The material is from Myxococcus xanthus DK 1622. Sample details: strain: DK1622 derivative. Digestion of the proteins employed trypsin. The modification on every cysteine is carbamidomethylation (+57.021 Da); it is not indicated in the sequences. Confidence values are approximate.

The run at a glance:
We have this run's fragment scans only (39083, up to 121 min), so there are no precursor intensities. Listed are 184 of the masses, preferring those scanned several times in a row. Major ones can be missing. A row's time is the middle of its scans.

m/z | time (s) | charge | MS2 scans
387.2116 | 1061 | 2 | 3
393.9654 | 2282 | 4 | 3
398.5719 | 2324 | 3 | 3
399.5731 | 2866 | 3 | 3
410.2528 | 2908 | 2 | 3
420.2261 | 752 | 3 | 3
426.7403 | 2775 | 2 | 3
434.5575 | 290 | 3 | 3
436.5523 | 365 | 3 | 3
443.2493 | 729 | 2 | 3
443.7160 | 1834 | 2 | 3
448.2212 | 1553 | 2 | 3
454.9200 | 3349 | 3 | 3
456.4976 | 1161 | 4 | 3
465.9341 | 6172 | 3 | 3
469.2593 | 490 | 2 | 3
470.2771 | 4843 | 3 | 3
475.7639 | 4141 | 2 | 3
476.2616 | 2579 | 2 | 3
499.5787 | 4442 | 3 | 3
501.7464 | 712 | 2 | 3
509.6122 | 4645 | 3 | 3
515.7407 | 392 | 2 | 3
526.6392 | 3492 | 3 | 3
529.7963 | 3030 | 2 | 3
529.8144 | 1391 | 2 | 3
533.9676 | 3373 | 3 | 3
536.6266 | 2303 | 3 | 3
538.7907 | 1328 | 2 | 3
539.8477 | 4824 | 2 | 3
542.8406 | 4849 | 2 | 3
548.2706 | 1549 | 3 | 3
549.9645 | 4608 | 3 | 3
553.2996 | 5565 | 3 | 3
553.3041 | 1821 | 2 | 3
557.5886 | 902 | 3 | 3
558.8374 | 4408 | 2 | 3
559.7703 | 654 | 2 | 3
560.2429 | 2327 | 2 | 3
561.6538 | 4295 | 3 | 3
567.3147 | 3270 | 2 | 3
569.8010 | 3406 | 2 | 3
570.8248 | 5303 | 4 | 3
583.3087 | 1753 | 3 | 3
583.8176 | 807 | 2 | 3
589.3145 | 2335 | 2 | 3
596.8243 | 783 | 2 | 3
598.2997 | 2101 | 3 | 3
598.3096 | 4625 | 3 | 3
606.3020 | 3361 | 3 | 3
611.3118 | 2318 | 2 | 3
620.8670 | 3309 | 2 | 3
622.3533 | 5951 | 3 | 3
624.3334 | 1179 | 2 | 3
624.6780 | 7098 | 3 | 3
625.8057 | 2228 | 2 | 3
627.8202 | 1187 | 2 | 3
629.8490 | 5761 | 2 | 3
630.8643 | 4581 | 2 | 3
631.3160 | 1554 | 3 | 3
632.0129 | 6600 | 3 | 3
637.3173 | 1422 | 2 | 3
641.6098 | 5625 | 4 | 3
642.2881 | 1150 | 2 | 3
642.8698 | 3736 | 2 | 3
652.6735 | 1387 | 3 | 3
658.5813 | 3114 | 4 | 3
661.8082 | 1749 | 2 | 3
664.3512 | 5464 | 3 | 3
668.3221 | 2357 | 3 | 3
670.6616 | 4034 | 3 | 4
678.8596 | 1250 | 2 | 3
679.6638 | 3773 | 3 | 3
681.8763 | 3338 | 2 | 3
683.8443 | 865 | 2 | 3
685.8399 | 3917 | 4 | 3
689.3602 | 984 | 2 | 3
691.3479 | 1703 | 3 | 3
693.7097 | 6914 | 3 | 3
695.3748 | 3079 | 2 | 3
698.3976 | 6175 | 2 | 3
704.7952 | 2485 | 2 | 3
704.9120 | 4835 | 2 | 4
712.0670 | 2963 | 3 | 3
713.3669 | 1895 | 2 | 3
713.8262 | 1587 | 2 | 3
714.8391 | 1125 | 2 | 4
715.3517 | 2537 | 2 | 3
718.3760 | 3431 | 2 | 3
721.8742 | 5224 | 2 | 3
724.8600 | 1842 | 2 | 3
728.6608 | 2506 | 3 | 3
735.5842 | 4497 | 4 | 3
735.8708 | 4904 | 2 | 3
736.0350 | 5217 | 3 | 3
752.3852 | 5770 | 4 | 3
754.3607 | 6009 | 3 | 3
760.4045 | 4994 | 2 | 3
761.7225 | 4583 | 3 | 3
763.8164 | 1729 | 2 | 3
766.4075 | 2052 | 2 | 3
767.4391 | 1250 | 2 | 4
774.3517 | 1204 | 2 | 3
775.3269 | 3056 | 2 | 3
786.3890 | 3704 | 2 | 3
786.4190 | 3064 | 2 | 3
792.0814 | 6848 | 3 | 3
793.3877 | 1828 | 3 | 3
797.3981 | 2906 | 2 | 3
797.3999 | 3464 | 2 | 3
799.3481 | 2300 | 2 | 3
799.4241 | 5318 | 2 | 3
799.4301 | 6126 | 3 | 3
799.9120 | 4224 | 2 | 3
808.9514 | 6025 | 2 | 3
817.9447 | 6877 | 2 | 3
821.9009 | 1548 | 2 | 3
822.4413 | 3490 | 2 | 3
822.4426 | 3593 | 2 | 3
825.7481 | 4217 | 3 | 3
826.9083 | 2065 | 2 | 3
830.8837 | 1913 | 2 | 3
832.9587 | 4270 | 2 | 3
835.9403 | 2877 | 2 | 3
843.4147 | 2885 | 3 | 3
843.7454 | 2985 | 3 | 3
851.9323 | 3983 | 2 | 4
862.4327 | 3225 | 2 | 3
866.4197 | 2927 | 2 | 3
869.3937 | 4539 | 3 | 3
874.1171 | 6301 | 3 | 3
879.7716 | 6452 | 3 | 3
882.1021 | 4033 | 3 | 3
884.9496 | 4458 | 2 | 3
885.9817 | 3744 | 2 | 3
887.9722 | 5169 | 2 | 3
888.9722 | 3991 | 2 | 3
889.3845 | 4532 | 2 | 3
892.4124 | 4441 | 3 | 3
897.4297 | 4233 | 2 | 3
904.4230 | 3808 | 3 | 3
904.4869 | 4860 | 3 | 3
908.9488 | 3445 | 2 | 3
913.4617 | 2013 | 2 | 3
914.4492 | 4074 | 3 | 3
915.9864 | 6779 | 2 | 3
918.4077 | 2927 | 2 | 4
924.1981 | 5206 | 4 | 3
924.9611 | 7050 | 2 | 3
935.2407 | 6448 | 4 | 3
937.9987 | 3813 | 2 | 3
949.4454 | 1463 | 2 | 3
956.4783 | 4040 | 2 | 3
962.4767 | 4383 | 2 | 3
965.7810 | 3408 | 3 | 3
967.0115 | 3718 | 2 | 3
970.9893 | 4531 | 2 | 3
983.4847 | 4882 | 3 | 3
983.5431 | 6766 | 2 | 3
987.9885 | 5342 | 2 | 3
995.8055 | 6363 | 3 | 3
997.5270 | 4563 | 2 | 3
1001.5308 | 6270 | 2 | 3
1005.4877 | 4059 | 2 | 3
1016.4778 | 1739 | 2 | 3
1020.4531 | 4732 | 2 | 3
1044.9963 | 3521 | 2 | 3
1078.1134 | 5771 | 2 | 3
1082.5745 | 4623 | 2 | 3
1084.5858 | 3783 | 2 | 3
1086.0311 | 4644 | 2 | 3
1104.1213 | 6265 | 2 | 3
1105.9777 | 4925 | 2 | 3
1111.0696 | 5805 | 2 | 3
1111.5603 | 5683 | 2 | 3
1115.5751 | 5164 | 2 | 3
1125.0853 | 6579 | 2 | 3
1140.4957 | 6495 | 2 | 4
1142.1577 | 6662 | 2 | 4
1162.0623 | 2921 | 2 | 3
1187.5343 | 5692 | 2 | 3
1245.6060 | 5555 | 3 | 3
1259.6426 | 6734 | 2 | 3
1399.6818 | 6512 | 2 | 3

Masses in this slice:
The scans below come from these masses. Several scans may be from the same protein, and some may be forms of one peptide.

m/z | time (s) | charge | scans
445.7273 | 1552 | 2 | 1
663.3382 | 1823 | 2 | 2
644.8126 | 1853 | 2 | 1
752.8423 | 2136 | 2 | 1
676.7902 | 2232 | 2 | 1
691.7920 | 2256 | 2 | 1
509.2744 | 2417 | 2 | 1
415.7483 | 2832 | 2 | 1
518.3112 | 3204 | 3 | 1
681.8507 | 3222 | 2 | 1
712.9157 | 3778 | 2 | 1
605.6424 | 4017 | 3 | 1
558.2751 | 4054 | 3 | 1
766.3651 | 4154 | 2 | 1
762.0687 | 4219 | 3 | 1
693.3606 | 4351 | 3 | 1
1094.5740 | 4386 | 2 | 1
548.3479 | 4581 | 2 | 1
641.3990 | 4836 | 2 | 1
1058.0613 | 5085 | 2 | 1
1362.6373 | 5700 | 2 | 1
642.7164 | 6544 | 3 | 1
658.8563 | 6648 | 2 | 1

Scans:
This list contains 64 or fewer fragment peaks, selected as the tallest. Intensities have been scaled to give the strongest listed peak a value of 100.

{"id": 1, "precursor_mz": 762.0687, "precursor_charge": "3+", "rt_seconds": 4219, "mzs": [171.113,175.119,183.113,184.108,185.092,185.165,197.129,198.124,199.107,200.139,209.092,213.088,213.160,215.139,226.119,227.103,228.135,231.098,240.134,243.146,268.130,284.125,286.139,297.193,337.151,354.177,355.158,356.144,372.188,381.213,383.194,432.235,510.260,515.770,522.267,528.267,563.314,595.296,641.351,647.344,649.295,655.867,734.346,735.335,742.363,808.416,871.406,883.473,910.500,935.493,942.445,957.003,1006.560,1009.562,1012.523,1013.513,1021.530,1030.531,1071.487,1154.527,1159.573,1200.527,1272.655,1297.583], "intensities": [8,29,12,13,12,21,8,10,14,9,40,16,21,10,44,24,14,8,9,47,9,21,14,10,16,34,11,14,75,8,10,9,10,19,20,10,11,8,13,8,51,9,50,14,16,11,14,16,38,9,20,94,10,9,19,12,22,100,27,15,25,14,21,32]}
Peptide: NKEPSLTELLEPAKPDFAER 90%
Peak annotations:
175.119  y1
522.267  y4
734.346  y6
1030.531  y9
515.770  y9++
1159.573  y10
1272.655  y11
808.416  y14++
957.003  y17++
1021.530  y18++
243.146  b2
372.188  b3
1012.523  b9
563.314  b10++
1013.513  y9-NH3
226.119  b2-NH3
354.177  b3-H2O
355.158  b3-NH3
185.092  internal-PS
197.129  internal-LT-H2O
199.107  internal-EP-CO
200.139  internal-AK
209.092  internal-EP-H2O
213.088  internal-PD
215.139  internal-LT
227.103  internal-EP
231.098  internal-TE
297.193  internal-PAK
528.267  internal-PSLTE
641.351  internal-PSLTEL

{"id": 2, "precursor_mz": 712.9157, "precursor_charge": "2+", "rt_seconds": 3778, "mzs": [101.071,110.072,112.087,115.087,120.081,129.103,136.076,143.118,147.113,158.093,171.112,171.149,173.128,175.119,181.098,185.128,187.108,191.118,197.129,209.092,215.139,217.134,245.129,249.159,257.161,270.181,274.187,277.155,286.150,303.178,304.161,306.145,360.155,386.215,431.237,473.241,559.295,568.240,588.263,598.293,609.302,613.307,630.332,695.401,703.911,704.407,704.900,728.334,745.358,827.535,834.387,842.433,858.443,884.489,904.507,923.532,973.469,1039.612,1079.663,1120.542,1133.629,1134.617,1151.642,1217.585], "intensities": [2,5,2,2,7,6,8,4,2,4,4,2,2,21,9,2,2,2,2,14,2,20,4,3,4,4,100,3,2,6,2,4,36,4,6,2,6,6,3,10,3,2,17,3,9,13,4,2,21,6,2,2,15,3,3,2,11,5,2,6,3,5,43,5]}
Peptide: QTRPDLVLLDVR 90%
Peak annotations:
175.119  y1
274.187  y2
827.535  y7
1039.612  y9
386.215  b3
598.293  b5
923.532  b8
1151.642  b10
158.093  y1-NH3
257.161  y2-NH3
1133.629  b10-H2O
1134.617  b10-NH3
101.071  a1
703.911  precursor-H2O++
704.407  precursor-NH3++
112.087  Imm-R-NH3

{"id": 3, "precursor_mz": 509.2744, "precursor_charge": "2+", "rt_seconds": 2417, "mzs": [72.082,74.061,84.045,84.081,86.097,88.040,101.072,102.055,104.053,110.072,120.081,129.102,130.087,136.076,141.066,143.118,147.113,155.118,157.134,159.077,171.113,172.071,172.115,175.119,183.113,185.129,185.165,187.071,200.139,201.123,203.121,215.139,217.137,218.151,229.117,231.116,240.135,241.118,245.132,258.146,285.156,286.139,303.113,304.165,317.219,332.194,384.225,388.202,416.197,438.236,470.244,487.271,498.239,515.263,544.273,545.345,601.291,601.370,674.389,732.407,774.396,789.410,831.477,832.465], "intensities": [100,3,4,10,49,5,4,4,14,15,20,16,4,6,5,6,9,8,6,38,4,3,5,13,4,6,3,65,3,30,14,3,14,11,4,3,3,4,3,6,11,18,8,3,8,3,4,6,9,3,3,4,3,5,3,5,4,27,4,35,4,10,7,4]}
Peptide: DAVMGNLVAK 99%
Peak annotations:
147.113  y1
218.151  y2
317.219  y3
601.370  y6
732.407  y7
831.477  y8
187.071  b2
286.139  b3
129.102  y1-H2O
130.087  y1-NH3
200.139  y2-H2O
201.123  y2-NH3
88.040  a1
159.077  a2
258.146  a3
143.118  internal-AV-CO
171.113  internal-AV
172.071  internal-GN
203.121  internal-VM-CO
231.116  internal-VM
285.156  internal-GNL
303.113  internal-MGN
384.225  internal-GNLV
416.197  internal-MGNL
72.082  Imm-V
84.081  Imm-K-NH3
86.097  Imm-L/I
104.053  Imm-M

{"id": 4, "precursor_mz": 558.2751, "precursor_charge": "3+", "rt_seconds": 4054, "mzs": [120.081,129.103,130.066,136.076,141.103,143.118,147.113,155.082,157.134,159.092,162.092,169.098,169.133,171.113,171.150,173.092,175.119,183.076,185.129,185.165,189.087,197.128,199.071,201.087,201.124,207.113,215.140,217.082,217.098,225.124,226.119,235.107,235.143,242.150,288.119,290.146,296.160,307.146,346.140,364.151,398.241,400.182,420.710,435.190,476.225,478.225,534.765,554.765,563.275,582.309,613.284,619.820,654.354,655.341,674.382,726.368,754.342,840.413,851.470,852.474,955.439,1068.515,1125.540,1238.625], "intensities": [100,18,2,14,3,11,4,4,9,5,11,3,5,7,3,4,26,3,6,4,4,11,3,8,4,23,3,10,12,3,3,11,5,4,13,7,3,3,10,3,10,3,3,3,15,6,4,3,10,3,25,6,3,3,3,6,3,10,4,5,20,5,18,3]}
Peptide: FSEALGIDNIHWDR 99%
Peak annotations:
175.119  y1
290.146  y2
476.225  y3
613.284  y4
307.146  y4++
726.368  y5
840.413  y6
420.710  y6++
955.439  y7
478.225  y7++
1068.515  y8
534.765  y8++
1125.540  y9
563.275  y9++
1238.625  y10
619.820  y10++
655.341  y11++
235.107  b2
364.151  b3
435.190  b4
554.765  y9-NH3++
217.098  b2-H2O
346.140  b3-H2O
207.113  a2
143.118  internal-LG-CO
157.134  internal-AL-CO
171.113  internal-LG
173.092  internal-EA-CO
183.076  internal-EA-H2O
185.129  internal-AL
189.087  internal-SE-CO
199.071  internal-SE-H2O
201.087  internal-EA
217.082  internal-SE
242.150  internal-ALG
288.119  internal-SEA
400.182  internal-GIDN
120.081  Imm-F
159.092  Imm-W

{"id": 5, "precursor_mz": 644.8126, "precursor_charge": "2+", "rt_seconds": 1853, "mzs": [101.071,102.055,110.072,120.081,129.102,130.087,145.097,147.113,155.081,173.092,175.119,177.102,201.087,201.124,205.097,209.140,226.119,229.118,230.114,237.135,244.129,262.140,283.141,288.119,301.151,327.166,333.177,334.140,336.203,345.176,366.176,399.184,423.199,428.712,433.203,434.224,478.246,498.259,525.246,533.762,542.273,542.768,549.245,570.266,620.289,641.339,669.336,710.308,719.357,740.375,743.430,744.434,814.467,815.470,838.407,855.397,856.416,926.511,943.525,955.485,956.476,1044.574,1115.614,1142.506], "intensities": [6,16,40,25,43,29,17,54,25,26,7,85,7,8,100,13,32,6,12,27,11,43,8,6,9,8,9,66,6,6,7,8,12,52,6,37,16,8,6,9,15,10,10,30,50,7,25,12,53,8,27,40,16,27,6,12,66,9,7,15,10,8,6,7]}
Peptide: GFEVHVADTADK 99%
Peak annotations:
147.113  y1
262.140  y2
333.177  y3
434.224  y4
620.289  y6
719.357  y7
856.416  y8
428.712  y8++
955.485  y9
478.246  y9++
542.768  y10++
205.097  b2
334.140  b3
433.203  b4
570.266  b5
669.336  b6
740.375  b7
855.397  b8
1142.506  b11
129.102  y1-H2O
130.087  y1-NH3
244.129  y2-H2O
838.407  y8-H2O
533.762  y10-H2O++
177.102  a2
542.273  a5
641.339  a6
145.097  internal-TA-CO
155.081  internal-TA-H2O
173.092  internal-TA
201.124  internal-EV-CO
209.140  internal-VH-CO
229.118  internal-EV
237.135  internal-VH
288.119  internal-ADT
336.203  internal-VHV
366.176  internal-EVH
423.199  internal-HVAD
102.055  Imm-E
110.072  Imm-H
120.081  Imm-F

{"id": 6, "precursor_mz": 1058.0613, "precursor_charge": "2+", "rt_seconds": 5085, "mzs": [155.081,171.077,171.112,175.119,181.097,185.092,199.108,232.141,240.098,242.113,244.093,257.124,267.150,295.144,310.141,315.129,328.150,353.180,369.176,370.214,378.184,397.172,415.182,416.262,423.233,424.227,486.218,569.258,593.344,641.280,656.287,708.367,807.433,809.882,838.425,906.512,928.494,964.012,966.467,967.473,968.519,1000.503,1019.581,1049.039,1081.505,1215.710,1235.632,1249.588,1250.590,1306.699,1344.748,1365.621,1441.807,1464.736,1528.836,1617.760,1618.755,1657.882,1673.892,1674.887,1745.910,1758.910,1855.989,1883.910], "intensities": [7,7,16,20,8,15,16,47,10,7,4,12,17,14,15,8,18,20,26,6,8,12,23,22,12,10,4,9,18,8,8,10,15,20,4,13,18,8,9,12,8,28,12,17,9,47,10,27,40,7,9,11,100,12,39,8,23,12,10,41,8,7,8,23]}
Peptide: TSAPTESPEPVLVVDYAALR 90%
Peak annotations:
175.119  y1
593.344  y5
708.367  y6
807.433  y7
906.512  y8
1019.581  y9
1215.710  y11
1344.748  y12
1441.807  y13
1528.836  y14
1657.882  y15
1758.910  y16
1855.989  y17
928.494  y17++
964.012  y18++
171.077  b2-H2O
242.113  b3-H2O
569.258  b6-H2O
656.287  b7-H2O
1049.039  precursor-H2O++
310.141  internal-PTE-H2O
328.150  internal-PTE
415.182  internal-PTES
641.280  internal-PTESPE

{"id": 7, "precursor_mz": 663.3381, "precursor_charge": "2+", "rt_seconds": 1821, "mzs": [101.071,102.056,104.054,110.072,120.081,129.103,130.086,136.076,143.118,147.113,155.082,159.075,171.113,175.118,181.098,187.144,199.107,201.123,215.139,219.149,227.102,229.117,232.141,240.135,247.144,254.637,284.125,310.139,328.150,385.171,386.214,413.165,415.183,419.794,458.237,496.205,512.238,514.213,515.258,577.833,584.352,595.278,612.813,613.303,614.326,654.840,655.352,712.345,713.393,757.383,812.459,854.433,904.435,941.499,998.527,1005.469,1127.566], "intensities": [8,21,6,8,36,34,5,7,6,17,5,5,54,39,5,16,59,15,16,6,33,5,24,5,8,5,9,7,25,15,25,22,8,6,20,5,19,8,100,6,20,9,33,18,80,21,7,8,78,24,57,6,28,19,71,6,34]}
Peptide: TPEGEVVVGPEGR 99%
Peak annotations:
175.118  y1
232.141  y2
458.237  y4
515.258  y5
614.326  y6
713.393  y7
812.459  y8
941.499  y9
998.527  y10
1127.566  y11
612.813  y12++
199.107  b2
328.150  b3
385.171  b4
514.213  b5
712.345  b7
181.098  b2-H2O
310.139  b3-H2O
496.205  b5-H2O
595.278  b6-H2O
171.113  a2
155.082  internal-GP
201.123  internal-EV-CO
227.102  internal-PE
229.117  internal-EV
284.125  internal-PEG
413.165  internal-PEGE
415.183  internal-EGEV
512.238  internal-PEGEV
102.056  Imm-E

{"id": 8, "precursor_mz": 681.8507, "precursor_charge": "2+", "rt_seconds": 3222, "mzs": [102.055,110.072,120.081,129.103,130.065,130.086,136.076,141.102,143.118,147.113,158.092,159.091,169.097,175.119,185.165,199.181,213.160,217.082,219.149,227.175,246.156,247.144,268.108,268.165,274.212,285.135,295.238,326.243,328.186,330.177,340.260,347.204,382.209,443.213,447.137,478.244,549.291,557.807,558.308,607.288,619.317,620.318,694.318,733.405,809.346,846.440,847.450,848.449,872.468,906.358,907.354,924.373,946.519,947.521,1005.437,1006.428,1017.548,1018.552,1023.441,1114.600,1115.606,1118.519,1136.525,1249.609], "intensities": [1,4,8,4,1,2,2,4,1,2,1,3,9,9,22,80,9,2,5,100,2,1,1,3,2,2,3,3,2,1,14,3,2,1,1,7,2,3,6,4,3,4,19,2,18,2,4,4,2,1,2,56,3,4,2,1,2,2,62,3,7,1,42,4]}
Peptide: ILIVDDSEMTAR 99%
Peak annotations:
175.119  y1
246.156  y2
347.204  y3
478.244  y4
607.288  y5
694.318  y6
809.346  y7
924.373  y8
1023.441  y9
1136.525  y10
1249.609  y11
227.175  b2
340.260  b3
158.092  y1-NH3
330.177  y3-NH3
906.358  y8-H2O
907.354  y8-NH3
1005.437  y9-H2O
1118.519  y10-H2O
199.181  a2
185.165  internal-IV-CO
213.160  internal-IV
217.082  internal-SE
326.243  internal-LIV
328.186  internal-IVD
443.213  internal-IVDD
447.137  internal-DDSE
102.055  Imm-E

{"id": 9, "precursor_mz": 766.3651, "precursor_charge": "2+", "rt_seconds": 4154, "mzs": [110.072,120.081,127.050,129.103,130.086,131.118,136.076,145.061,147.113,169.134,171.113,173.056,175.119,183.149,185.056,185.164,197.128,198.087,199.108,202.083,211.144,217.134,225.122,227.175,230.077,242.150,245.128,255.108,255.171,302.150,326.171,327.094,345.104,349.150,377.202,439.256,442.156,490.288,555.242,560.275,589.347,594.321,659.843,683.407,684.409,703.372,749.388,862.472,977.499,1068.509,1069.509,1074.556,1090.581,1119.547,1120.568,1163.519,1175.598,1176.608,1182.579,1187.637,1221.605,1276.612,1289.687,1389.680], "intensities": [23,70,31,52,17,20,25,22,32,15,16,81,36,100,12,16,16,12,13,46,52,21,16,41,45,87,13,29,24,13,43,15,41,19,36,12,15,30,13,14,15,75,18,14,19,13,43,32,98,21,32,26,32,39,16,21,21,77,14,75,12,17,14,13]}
Peptide: GDGDPIDICVLTEK 90%
Peak annotations:
147.113  y1
377.202  y3
490.288  y4
749.388  y6
862.472  y7
977.499  y8
1090.581  y9
1187.637  y10
594.321  y10++
173.056  b2
230.077  b3
345.104  b4
442.156  b5
555.242  b6
129.103  y1-H2O
130.086  y1-NH3
327.094  b4-H2O
145.061  a2
202.083  a3
326.171  internal-DPI
439.256  internal-PIDI

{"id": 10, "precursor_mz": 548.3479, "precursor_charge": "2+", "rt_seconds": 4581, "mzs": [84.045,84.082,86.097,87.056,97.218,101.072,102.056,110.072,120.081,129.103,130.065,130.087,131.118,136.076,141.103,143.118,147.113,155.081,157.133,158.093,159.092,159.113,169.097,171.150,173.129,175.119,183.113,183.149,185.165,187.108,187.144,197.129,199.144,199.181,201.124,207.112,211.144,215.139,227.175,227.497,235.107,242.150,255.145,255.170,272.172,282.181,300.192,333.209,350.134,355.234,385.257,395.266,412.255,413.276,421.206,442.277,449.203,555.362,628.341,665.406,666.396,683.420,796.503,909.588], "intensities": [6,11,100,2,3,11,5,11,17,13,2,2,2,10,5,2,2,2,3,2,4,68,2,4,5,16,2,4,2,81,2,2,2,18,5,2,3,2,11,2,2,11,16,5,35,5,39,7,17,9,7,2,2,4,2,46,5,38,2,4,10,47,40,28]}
Peptide: SVLLQLGIPR 99%
Peak annotations:
175.119  y1
272.172  y2
385.257  y3
442.277  y4
555.362  y5
683.420  y6
796.503  y7
909.588  y8
187.108  b2
300.192  b3
413.276  b4
158.093  y1-NH3
255.145  y2-NH3
666.396  y6-NH3
169.097  b2-H2O
282.181  b3-H2O
395.266  b4-H2O
159.113  a2
183.149  internal-IP-CO
199.181  internal-LL-CO
211.144  internal-IP
227.175  internal-LL
242.150  internal-LQ
355.234  internal-LLQ
412.255  internal-LQLG
84.045  Imm-Q-NH3
86.097  Imm-L/I
101.072  Imm-Q

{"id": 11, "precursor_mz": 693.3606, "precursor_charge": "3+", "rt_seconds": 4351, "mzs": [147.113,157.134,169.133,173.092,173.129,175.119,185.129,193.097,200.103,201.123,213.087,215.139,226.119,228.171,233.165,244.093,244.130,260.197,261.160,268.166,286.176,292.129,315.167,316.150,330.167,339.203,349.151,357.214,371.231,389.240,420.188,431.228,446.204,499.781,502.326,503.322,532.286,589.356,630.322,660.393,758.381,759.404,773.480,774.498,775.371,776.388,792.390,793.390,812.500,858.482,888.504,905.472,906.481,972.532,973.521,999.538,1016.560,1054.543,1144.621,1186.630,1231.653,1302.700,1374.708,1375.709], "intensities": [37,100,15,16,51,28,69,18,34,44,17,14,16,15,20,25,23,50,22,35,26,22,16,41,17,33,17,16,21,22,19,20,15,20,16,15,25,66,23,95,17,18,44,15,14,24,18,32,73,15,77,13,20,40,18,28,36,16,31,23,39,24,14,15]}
Peptide: ALTAAGYQASGAQDLASLELK 90%
Peak annotations:
147.113  y1
260.197  y2
389.240  y3
502.326  y4
589.356  y5
660.393  y6
773.480  y7
888.504  y8
1016.560  y9
1144.621  y11
1231.653  y12
1302.700  y13
185.129  b2
286.176  b3
357.214  b4
776.388  b8
371.231  y3-H2O
999.538  y9-NH3
499.781  y9-H2O++
268.166  b3-H2O
339.203  b4-H2O
630.322  b7-H2O
758.381  b8-H2O
157.134  a2
173.092  internal-TA
173.129  internal-SL-CO
200.103  internal-QA
201.123  internal-SL
215.139  internal-LT
226.119  internal-TAA-H2O
244.093  internal-QD
244.130  internal-TAA
292.129  internal-YQ
330.167  internal-SLE
349.151  internal-GYQ
420.188  internal-AGYQ

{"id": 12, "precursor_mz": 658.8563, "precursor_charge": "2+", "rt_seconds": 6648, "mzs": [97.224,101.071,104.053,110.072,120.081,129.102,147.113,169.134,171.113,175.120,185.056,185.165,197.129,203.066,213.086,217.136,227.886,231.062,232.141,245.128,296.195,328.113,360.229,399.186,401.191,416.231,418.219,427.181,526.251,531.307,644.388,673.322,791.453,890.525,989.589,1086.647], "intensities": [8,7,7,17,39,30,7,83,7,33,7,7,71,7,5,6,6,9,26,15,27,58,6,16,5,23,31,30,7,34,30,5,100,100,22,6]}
Peptide: DDPVVFLLWGR 99%
Peak annotations:
175.120  y1
232.141  y2
418.219  y3
531.307  y4
644.388  y5
791.453  y6
890.525  y7
989.589  y8
1086.647  y9
231.062  b2
328.113  b3
427.181  b4
526.251  b5
673.322  b6
401.191  y3-NH3
203.066  a2
399.186  a4
169.134  internal-PV-CO
197.129  internal-PV
213.086  internal-DP
296.195  internal-PVV
360.229  internal-VFL
120.081  Imm-F

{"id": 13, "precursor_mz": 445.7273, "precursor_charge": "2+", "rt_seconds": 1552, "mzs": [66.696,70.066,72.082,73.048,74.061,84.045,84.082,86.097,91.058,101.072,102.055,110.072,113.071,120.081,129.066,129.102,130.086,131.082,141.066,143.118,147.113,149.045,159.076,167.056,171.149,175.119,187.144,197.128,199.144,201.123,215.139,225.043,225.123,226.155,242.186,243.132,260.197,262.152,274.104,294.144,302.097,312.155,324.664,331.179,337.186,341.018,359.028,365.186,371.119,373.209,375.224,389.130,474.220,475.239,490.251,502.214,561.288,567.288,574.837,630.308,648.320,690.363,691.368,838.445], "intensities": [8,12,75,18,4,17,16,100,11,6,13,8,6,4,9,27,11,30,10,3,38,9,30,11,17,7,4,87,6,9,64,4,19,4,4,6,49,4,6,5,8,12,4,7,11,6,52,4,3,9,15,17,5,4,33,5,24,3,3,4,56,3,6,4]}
Peptide: ELSADDLK 99%
Peak annotations:
147.113  y1
260.197  y2
375.224  y3
490.251  y4
561.288  y5
648.320  y6
324.664  y6++
243.132  b2
129.102  y1-H2O
130.086  y1-NH3
242.186  y2-H2O
630.308  y6-H2O
225.123  b2-H2O
312.155  b3-H2O
102.055  a1
215.139  a2
131.082  internal-SA-CO
141.066  internal-SA-H2O
159.076  internal-SA
201.123  internal-LS
274.104  internal-SAD
302.097  internal-ADD
389.130  internal-SADD
84.045  Imm-E-H2O
84.082  Imm-K-NH3
86.097  Imm-L/I

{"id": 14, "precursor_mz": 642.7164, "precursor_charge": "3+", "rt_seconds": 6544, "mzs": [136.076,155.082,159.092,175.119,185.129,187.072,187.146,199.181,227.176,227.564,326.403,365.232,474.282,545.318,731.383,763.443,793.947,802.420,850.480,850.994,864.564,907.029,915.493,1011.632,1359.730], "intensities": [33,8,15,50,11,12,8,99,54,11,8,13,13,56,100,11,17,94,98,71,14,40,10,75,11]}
Peptide: ILLARPLSFLAGEAWLR 99%
Peak annotations:
175.119  y1
474.282  y3
545.318  y4
731.383  y6
802.420  y7
915.493  y8
1359.730  y12
793.947  y14++
850.480  y15++
907.029  y16++
227.176  b2
864.564  b8
1011.632  b9
199.181  a2
185.129  internal-LA
187.072  internal-GE
159.092  Imm-W

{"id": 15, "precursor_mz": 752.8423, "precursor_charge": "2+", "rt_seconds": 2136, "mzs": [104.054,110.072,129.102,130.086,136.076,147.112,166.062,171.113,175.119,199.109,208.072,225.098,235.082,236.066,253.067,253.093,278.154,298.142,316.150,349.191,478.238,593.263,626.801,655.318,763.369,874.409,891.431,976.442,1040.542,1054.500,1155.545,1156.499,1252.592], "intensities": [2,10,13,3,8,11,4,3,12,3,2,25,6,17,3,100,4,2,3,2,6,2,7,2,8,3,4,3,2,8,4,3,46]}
Peptide: DHPTYQGLDEAMK 99%
Peak annotations:
147.112  y1
278.154  y2
349.191  y3
478.238  y4
593.263  y5
763.369  y7
891.431  y8
1054.500  y9
1155.545  y10
1252.592  y11
626.801  y11++
253.093  b2
1156.499  b10
129.102  y1-H2O
130.086  y1-NH3
874.409  y8-NH3
235.082  b2-H2O
225.098  a2
171.113  internal-GL
199.109  internal-PT
104.054  Imm-M
110.072  Imm-H
136.076  Imm-Y

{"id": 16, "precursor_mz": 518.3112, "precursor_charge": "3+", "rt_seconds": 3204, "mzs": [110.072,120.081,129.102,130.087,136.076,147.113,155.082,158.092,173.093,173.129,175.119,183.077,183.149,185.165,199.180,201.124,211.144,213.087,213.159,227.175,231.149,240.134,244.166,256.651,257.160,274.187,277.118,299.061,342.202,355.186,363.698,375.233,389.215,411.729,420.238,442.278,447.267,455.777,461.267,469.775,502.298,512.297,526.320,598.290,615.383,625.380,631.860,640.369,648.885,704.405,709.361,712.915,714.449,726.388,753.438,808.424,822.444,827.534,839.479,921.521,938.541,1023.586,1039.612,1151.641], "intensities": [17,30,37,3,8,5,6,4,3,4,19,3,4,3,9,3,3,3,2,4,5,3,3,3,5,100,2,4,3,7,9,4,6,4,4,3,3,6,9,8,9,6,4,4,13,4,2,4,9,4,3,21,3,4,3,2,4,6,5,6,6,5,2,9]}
Relative to scan 2, the neutral mass is about 128.09 Da heavier. The peaks in common include that scan's y1, y2, y7 and y9. Moved by the same mass: scan 2's b5 to 726.388 (b6 here).
Peptide: KQTRPDLVLLDVR 99%
Peak annotations:
175.119  y1
274.187  y2
389.215  y3
502.298  y4
615.383  y5
714.449  y6
827.534  y7
1039.612  y9
648.885  y11++
712.915  y12++
257.160  b2
726.388  b6
363.698  b6++
839.479  b7
420.238  b7++
938.541  b8
469.775  b8++
526.320  b9++
640.369  b11++
158.092  y1-NH3
704.405  y12-NH3++
240.134  b2-NH3
120.081  b2-H2O++
709.361  b6-NH3
355.186  b6-NH3++
822.444  b7-NH3
411.729  b7-NH3++
921.521  b8-NH3
631.860  b11-NH3++
185.165  internal-LV-CO
199.180  internal-LL-CO
213.087  internal-PD
213.159  internal-LV
227.175  internal-LL
342.202  internal-LLD

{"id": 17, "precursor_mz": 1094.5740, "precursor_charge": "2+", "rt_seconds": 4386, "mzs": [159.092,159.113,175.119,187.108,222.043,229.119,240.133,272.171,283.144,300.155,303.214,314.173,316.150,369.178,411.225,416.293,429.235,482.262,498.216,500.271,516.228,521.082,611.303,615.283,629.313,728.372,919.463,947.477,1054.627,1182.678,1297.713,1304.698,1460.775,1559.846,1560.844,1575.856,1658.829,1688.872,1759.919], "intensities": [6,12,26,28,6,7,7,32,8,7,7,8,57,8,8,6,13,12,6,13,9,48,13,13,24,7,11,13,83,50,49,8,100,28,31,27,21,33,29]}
Peptide: SVEIAEVYDQPEALEVIKR 99%
Peak annotations:
175.119  y1
303.214  y2
416.293  y3
1054.627  y9
1182.678  y10
1297.713  y11
1460.775  y12
1559.846  y13
1688.872  y14
1759.919  y15
187.108  b2
316.150  b3
429.235  b4
500.271  b5
629.313  b6
411.225  b4-H2O
482.262  b5-H2O
611.303  b6-H2O
159.113  a2
229.119  internal-VE
300.155  internal-AEV
314.173  internal-EIA
1560.844  y13 iso1

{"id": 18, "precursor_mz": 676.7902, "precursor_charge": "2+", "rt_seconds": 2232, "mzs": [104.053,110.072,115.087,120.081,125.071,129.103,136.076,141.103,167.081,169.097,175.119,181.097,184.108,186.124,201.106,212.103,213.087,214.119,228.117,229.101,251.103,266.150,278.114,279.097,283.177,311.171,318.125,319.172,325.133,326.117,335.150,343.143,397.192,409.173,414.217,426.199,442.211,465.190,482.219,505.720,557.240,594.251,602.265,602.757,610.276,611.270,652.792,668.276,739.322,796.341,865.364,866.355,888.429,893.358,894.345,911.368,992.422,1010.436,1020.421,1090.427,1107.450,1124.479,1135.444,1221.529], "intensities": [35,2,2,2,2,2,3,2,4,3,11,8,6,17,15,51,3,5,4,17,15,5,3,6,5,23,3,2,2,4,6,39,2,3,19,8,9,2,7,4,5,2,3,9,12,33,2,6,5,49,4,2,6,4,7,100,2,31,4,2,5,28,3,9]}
Peptide: MPNVN[+0.9840]GEQFCR 99%
Peak annotations:
175.119  y1
335.150  y2
482.219  y3
610.276  y4
739.322  y5
796.341  y6
911.368  y7
1010.436  y8
505.720  y8++
1124.479  y9
1221.529  y10
611.270  y10++
229.101  b2
343.143  b3
442.211  b4
557.240  b5
318.125  y2-NH3
465.190  y3-NH3
893.358  y7-H2O
894.345  y7-NH3
992.422  y8-H2O
1107.450  y9-NH3
602.265  y10-H2O++
602.757  y10-NH3++
325.133  b3-H2O
326.117  b3-NH3
201.106  a2
414.217  a4
668.276  precursor-NH3++
184.108  internal-PN-CO
186.124  internal-NV-CO
212.103  internal-PN
214.119  internal-NV
311.171  internal-PNV
426.199  internal-PNVN[+0.9840]
104.053  Imm-M
120.081  Imm-F

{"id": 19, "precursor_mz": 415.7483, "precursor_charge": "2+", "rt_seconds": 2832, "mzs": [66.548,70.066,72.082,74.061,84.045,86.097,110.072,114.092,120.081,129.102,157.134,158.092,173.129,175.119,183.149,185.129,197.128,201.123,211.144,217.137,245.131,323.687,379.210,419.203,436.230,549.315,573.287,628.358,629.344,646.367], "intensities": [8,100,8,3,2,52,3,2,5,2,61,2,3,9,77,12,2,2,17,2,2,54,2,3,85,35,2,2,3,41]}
Peptide: AIPIGGFR 99%
Peak annotations:
175.119  y1
379.210  y3
436.230  y4
549.315  y5
646.367  y6
323.687  y6++
185.129  b2
158.092  y1-NH3
419.203  y4-NH3
629.344  y6-NH3
157.134  a2
183.149  internal-IP-CO
211.144  internal-IP
70.066  Imm-P
86.097  Imm-L/I
120.081  Imm-F

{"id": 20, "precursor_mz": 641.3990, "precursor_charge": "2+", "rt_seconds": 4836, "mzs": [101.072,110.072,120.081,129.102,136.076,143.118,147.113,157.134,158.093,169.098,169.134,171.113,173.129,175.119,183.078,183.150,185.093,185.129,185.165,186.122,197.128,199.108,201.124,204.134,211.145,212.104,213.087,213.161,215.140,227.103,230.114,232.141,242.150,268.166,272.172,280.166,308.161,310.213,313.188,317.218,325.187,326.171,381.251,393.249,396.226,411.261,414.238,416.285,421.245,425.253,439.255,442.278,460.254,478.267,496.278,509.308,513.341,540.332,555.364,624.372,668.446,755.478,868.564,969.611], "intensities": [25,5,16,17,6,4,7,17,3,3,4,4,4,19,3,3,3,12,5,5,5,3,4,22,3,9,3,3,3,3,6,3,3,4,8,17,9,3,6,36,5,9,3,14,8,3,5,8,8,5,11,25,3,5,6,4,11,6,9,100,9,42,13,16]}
Peptide: ALQTLSLLPAVR 99%
Peak annotations:
175.119  y1
442.278  y4
555.364  y5
668.446  y6
755.478  y7
868.564  y8
969.611  y9
185.129  b2
313.188  b3
414.238  b4
158.093  y1-NH3
425.253  y4-NH3
540.332  y10-H2O++
396.226  b4-H2O
509.308  b5-H2O
157.134  a2
268.166  internal-PAV
381.251  internal-LPAV
411.261  internal-SLLP
101.072  Imm-Q

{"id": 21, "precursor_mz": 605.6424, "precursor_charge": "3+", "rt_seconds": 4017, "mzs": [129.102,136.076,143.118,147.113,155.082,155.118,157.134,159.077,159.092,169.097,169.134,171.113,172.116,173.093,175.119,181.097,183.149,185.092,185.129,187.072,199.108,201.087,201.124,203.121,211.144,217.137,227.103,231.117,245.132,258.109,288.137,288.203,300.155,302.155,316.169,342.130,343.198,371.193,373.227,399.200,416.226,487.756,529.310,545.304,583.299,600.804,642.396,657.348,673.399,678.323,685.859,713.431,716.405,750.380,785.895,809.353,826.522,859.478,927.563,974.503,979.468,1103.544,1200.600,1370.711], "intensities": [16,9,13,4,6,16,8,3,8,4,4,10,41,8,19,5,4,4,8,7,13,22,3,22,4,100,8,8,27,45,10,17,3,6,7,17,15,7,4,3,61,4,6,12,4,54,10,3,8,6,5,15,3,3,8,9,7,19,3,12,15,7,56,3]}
Peptide: MLAEGLPEDWKQELR 99%
Peak annotations:
175.119  y1
288.203  y2
545.304  y4
673.399  y5
859.478  y6
974.503  y7
487.756  y7++
1103.544  y8
1200.600  y9
600.804  y9++
657.348  y10++
1370.711  y11
685.859  y11++
750.380  y12++
785.895  y13++
245.132  b2
316.169  b3
217.137  a2
143.118  internal-GL-CO
157.134  internal-LA-CO
159.077  internal-EG-CO
171.113  internal-GL
173.093  internal-AE-CO
183.149  internal-LP-CO
185.129  internal-LA
187.072  internal-EG
199.108  internal-PE-CO
201.087  internal-AE
211.144  internal-LP
227.103  internal-PE
258.109  internal-QE
300.155  internal-EGL
342.130  internal-PED
371.193  internal-QEL
159.092  Imm-W

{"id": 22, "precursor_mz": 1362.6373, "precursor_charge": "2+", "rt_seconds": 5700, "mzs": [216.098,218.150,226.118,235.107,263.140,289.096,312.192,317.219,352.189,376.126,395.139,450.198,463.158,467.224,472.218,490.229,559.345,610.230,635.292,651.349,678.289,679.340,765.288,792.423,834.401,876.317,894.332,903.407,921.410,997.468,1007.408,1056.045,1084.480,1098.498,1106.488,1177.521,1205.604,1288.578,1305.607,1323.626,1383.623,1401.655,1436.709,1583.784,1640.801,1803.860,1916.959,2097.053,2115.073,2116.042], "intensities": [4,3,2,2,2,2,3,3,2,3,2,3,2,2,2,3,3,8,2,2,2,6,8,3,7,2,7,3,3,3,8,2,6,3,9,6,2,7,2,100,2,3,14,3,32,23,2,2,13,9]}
Peptide: FSSQCPTLYGFIPQTYCDELVAK 99%
Peak annotations:
218.150  y2
317.219  y3
559.345  y5
834.401  y7
997.468  y8
1323.626  y11
1436.709  y12
1583.784  y13
1640.801  y14
1803.860  y15
1916.959  y16
2115.073  y18
235.107  b2
450.198  b4
610.230  b5
921.410  b8
1084.480  b9
1288.578  b11
1401.655  b12
1305.607  y11-H2O
2097.053  y18-H2O
903.407  b8-H2O
1383.623  b12-H2O
216.098  internal-SQ
226.118  internal-PQ
289.096  internal-QC
312.192  internal-PTL
376.126  internal-SQC
463.158  internal-SSQC
490.229  internal-PQTY
765.288  internal-PQTYCD

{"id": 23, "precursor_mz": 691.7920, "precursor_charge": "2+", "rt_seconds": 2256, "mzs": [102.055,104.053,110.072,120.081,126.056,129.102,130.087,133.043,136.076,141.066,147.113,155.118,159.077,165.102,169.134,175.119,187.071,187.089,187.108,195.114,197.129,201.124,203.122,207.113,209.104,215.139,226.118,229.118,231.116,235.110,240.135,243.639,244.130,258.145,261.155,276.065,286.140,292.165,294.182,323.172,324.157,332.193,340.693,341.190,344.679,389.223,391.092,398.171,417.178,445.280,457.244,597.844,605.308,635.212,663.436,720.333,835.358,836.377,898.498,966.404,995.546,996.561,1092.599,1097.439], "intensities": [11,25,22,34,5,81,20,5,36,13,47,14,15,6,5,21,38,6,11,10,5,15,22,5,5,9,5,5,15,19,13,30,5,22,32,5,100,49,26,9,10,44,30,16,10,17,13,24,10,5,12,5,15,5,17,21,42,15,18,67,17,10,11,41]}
Peptide: ADVMMDDCIANK 99%
Peak annotations:
147.113  y1
261.155  y2
332.193  y3
445.280  y4
605.308  y5
720.333  y6
835.358  y7
966.404  y8
1097.439  y9
187.071  b2
286.140  b3
417.178  b4
129.102  y1-H2O
130.087  y1-NH3
244.130  y2-NH3
159.077  a2
258.145  a3
203.122  internal-VM-CO
231.116  internal-VM
276.065  internal-DC
391.092  internal-DDC
104.053  Imm-M
133.043  Imm-C(cam)

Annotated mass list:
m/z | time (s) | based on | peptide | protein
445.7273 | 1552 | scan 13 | ELSADDLK | rpmC
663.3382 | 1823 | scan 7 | TPEGEVVVGPEGR | Flagellar motor protein (Q1D412)
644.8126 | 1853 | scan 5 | GFEVHVADTADK | frzZ
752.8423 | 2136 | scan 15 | DHPTYQGLDEAMK | Diiron oxygenase (Q1DCS4)
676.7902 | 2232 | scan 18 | MPNVN[+0.9840]GEQFCR | frzZ
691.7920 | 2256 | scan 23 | ADVMMDDCIANK | Diiron oxygenase (Q1DCS4)
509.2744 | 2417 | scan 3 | DAVMGNLVAK | frzZ
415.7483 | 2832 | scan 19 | AIPIGGFR | ppa
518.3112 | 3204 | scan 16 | KQTRPDLVLLDVR | frzZ
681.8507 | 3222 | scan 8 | ILIVDDSEMTAR | frzZ
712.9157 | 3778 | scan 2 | QTRPDLVLLDVR | frzZ
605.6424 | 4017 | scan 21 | MLAEGLPEDWKQELR | ung
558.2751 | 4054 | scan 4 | FSEALGIDNIHWDR | Diiron oxygenase (Q1DCS4)
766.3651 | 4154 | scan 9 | GDGDPIDICVLTEK | ppa
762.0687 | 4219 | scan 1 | NKEPSLTELLEPAKPDFAER | Diiron oxygenase (Q1DCS4)
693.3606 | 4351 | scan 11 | ALTAAGYQASGAQDLASLELK | frzZ
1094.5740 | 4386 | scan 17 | SVEIAEVYDQPEALEVIKR | ppa
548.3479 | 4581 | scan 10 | SVLLQLGIPR | Diiron oxygenase (Q1DCS4)
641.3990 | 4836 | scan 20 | ALQTLSLLPAVR | Flagellar motor protein (Q1D412)
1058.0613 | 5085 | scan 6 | TSAPTESPEPVLVVDYAALR | Flagellar motor protein (Q1D412)
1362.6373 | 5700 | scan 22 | FSSQCPTLYGFIPQTYCDELVAK | ppa
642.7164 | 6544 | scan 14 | ILLARPLSFLAGEAWLR | Flagellar motor protein (Q1D412)
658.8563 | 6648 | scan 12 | DDPVVFLLWGR | ung

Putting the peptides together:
- Scans 1, 4, 10, 15 and 23: 5 peptides of Diiron oxygenase (MXAN_1292, Q1DCS4). These scans cover residues 58-77, 83-95, 286-307 and 322-335 of its 340 residues.
- Scans 2, 3, 5, 8, 11, 16 and 18: 7 peptides of Response regulator FrzZ (frzZ, Q1D4V4). These scans cover residues 20-40, 170-181, 191-202, 210-233 and 273-282 of its 290 residues.
- Scans 6, 7, 14 and 20: 4 peptides of Flagellar motor protein (MXAN_4440, Q1D412). These scans cover residues 277-289, 554-590 and 1079-1090 of its 1198 residues.
- Scans 9, 17, 19 and 22: 4 peptides of inorganic diphosphatase (ppa, Q1D0V7). These scans cover residues 58-80, 93-106, 117-124 and 179-197 of its 245 residues.
- Scans 12 and 21: 2 peptides of Uracil-DNA glycosylase (ung, Q1DE97). These scans cover residues 1-15 and 157-167 of its 225 residues.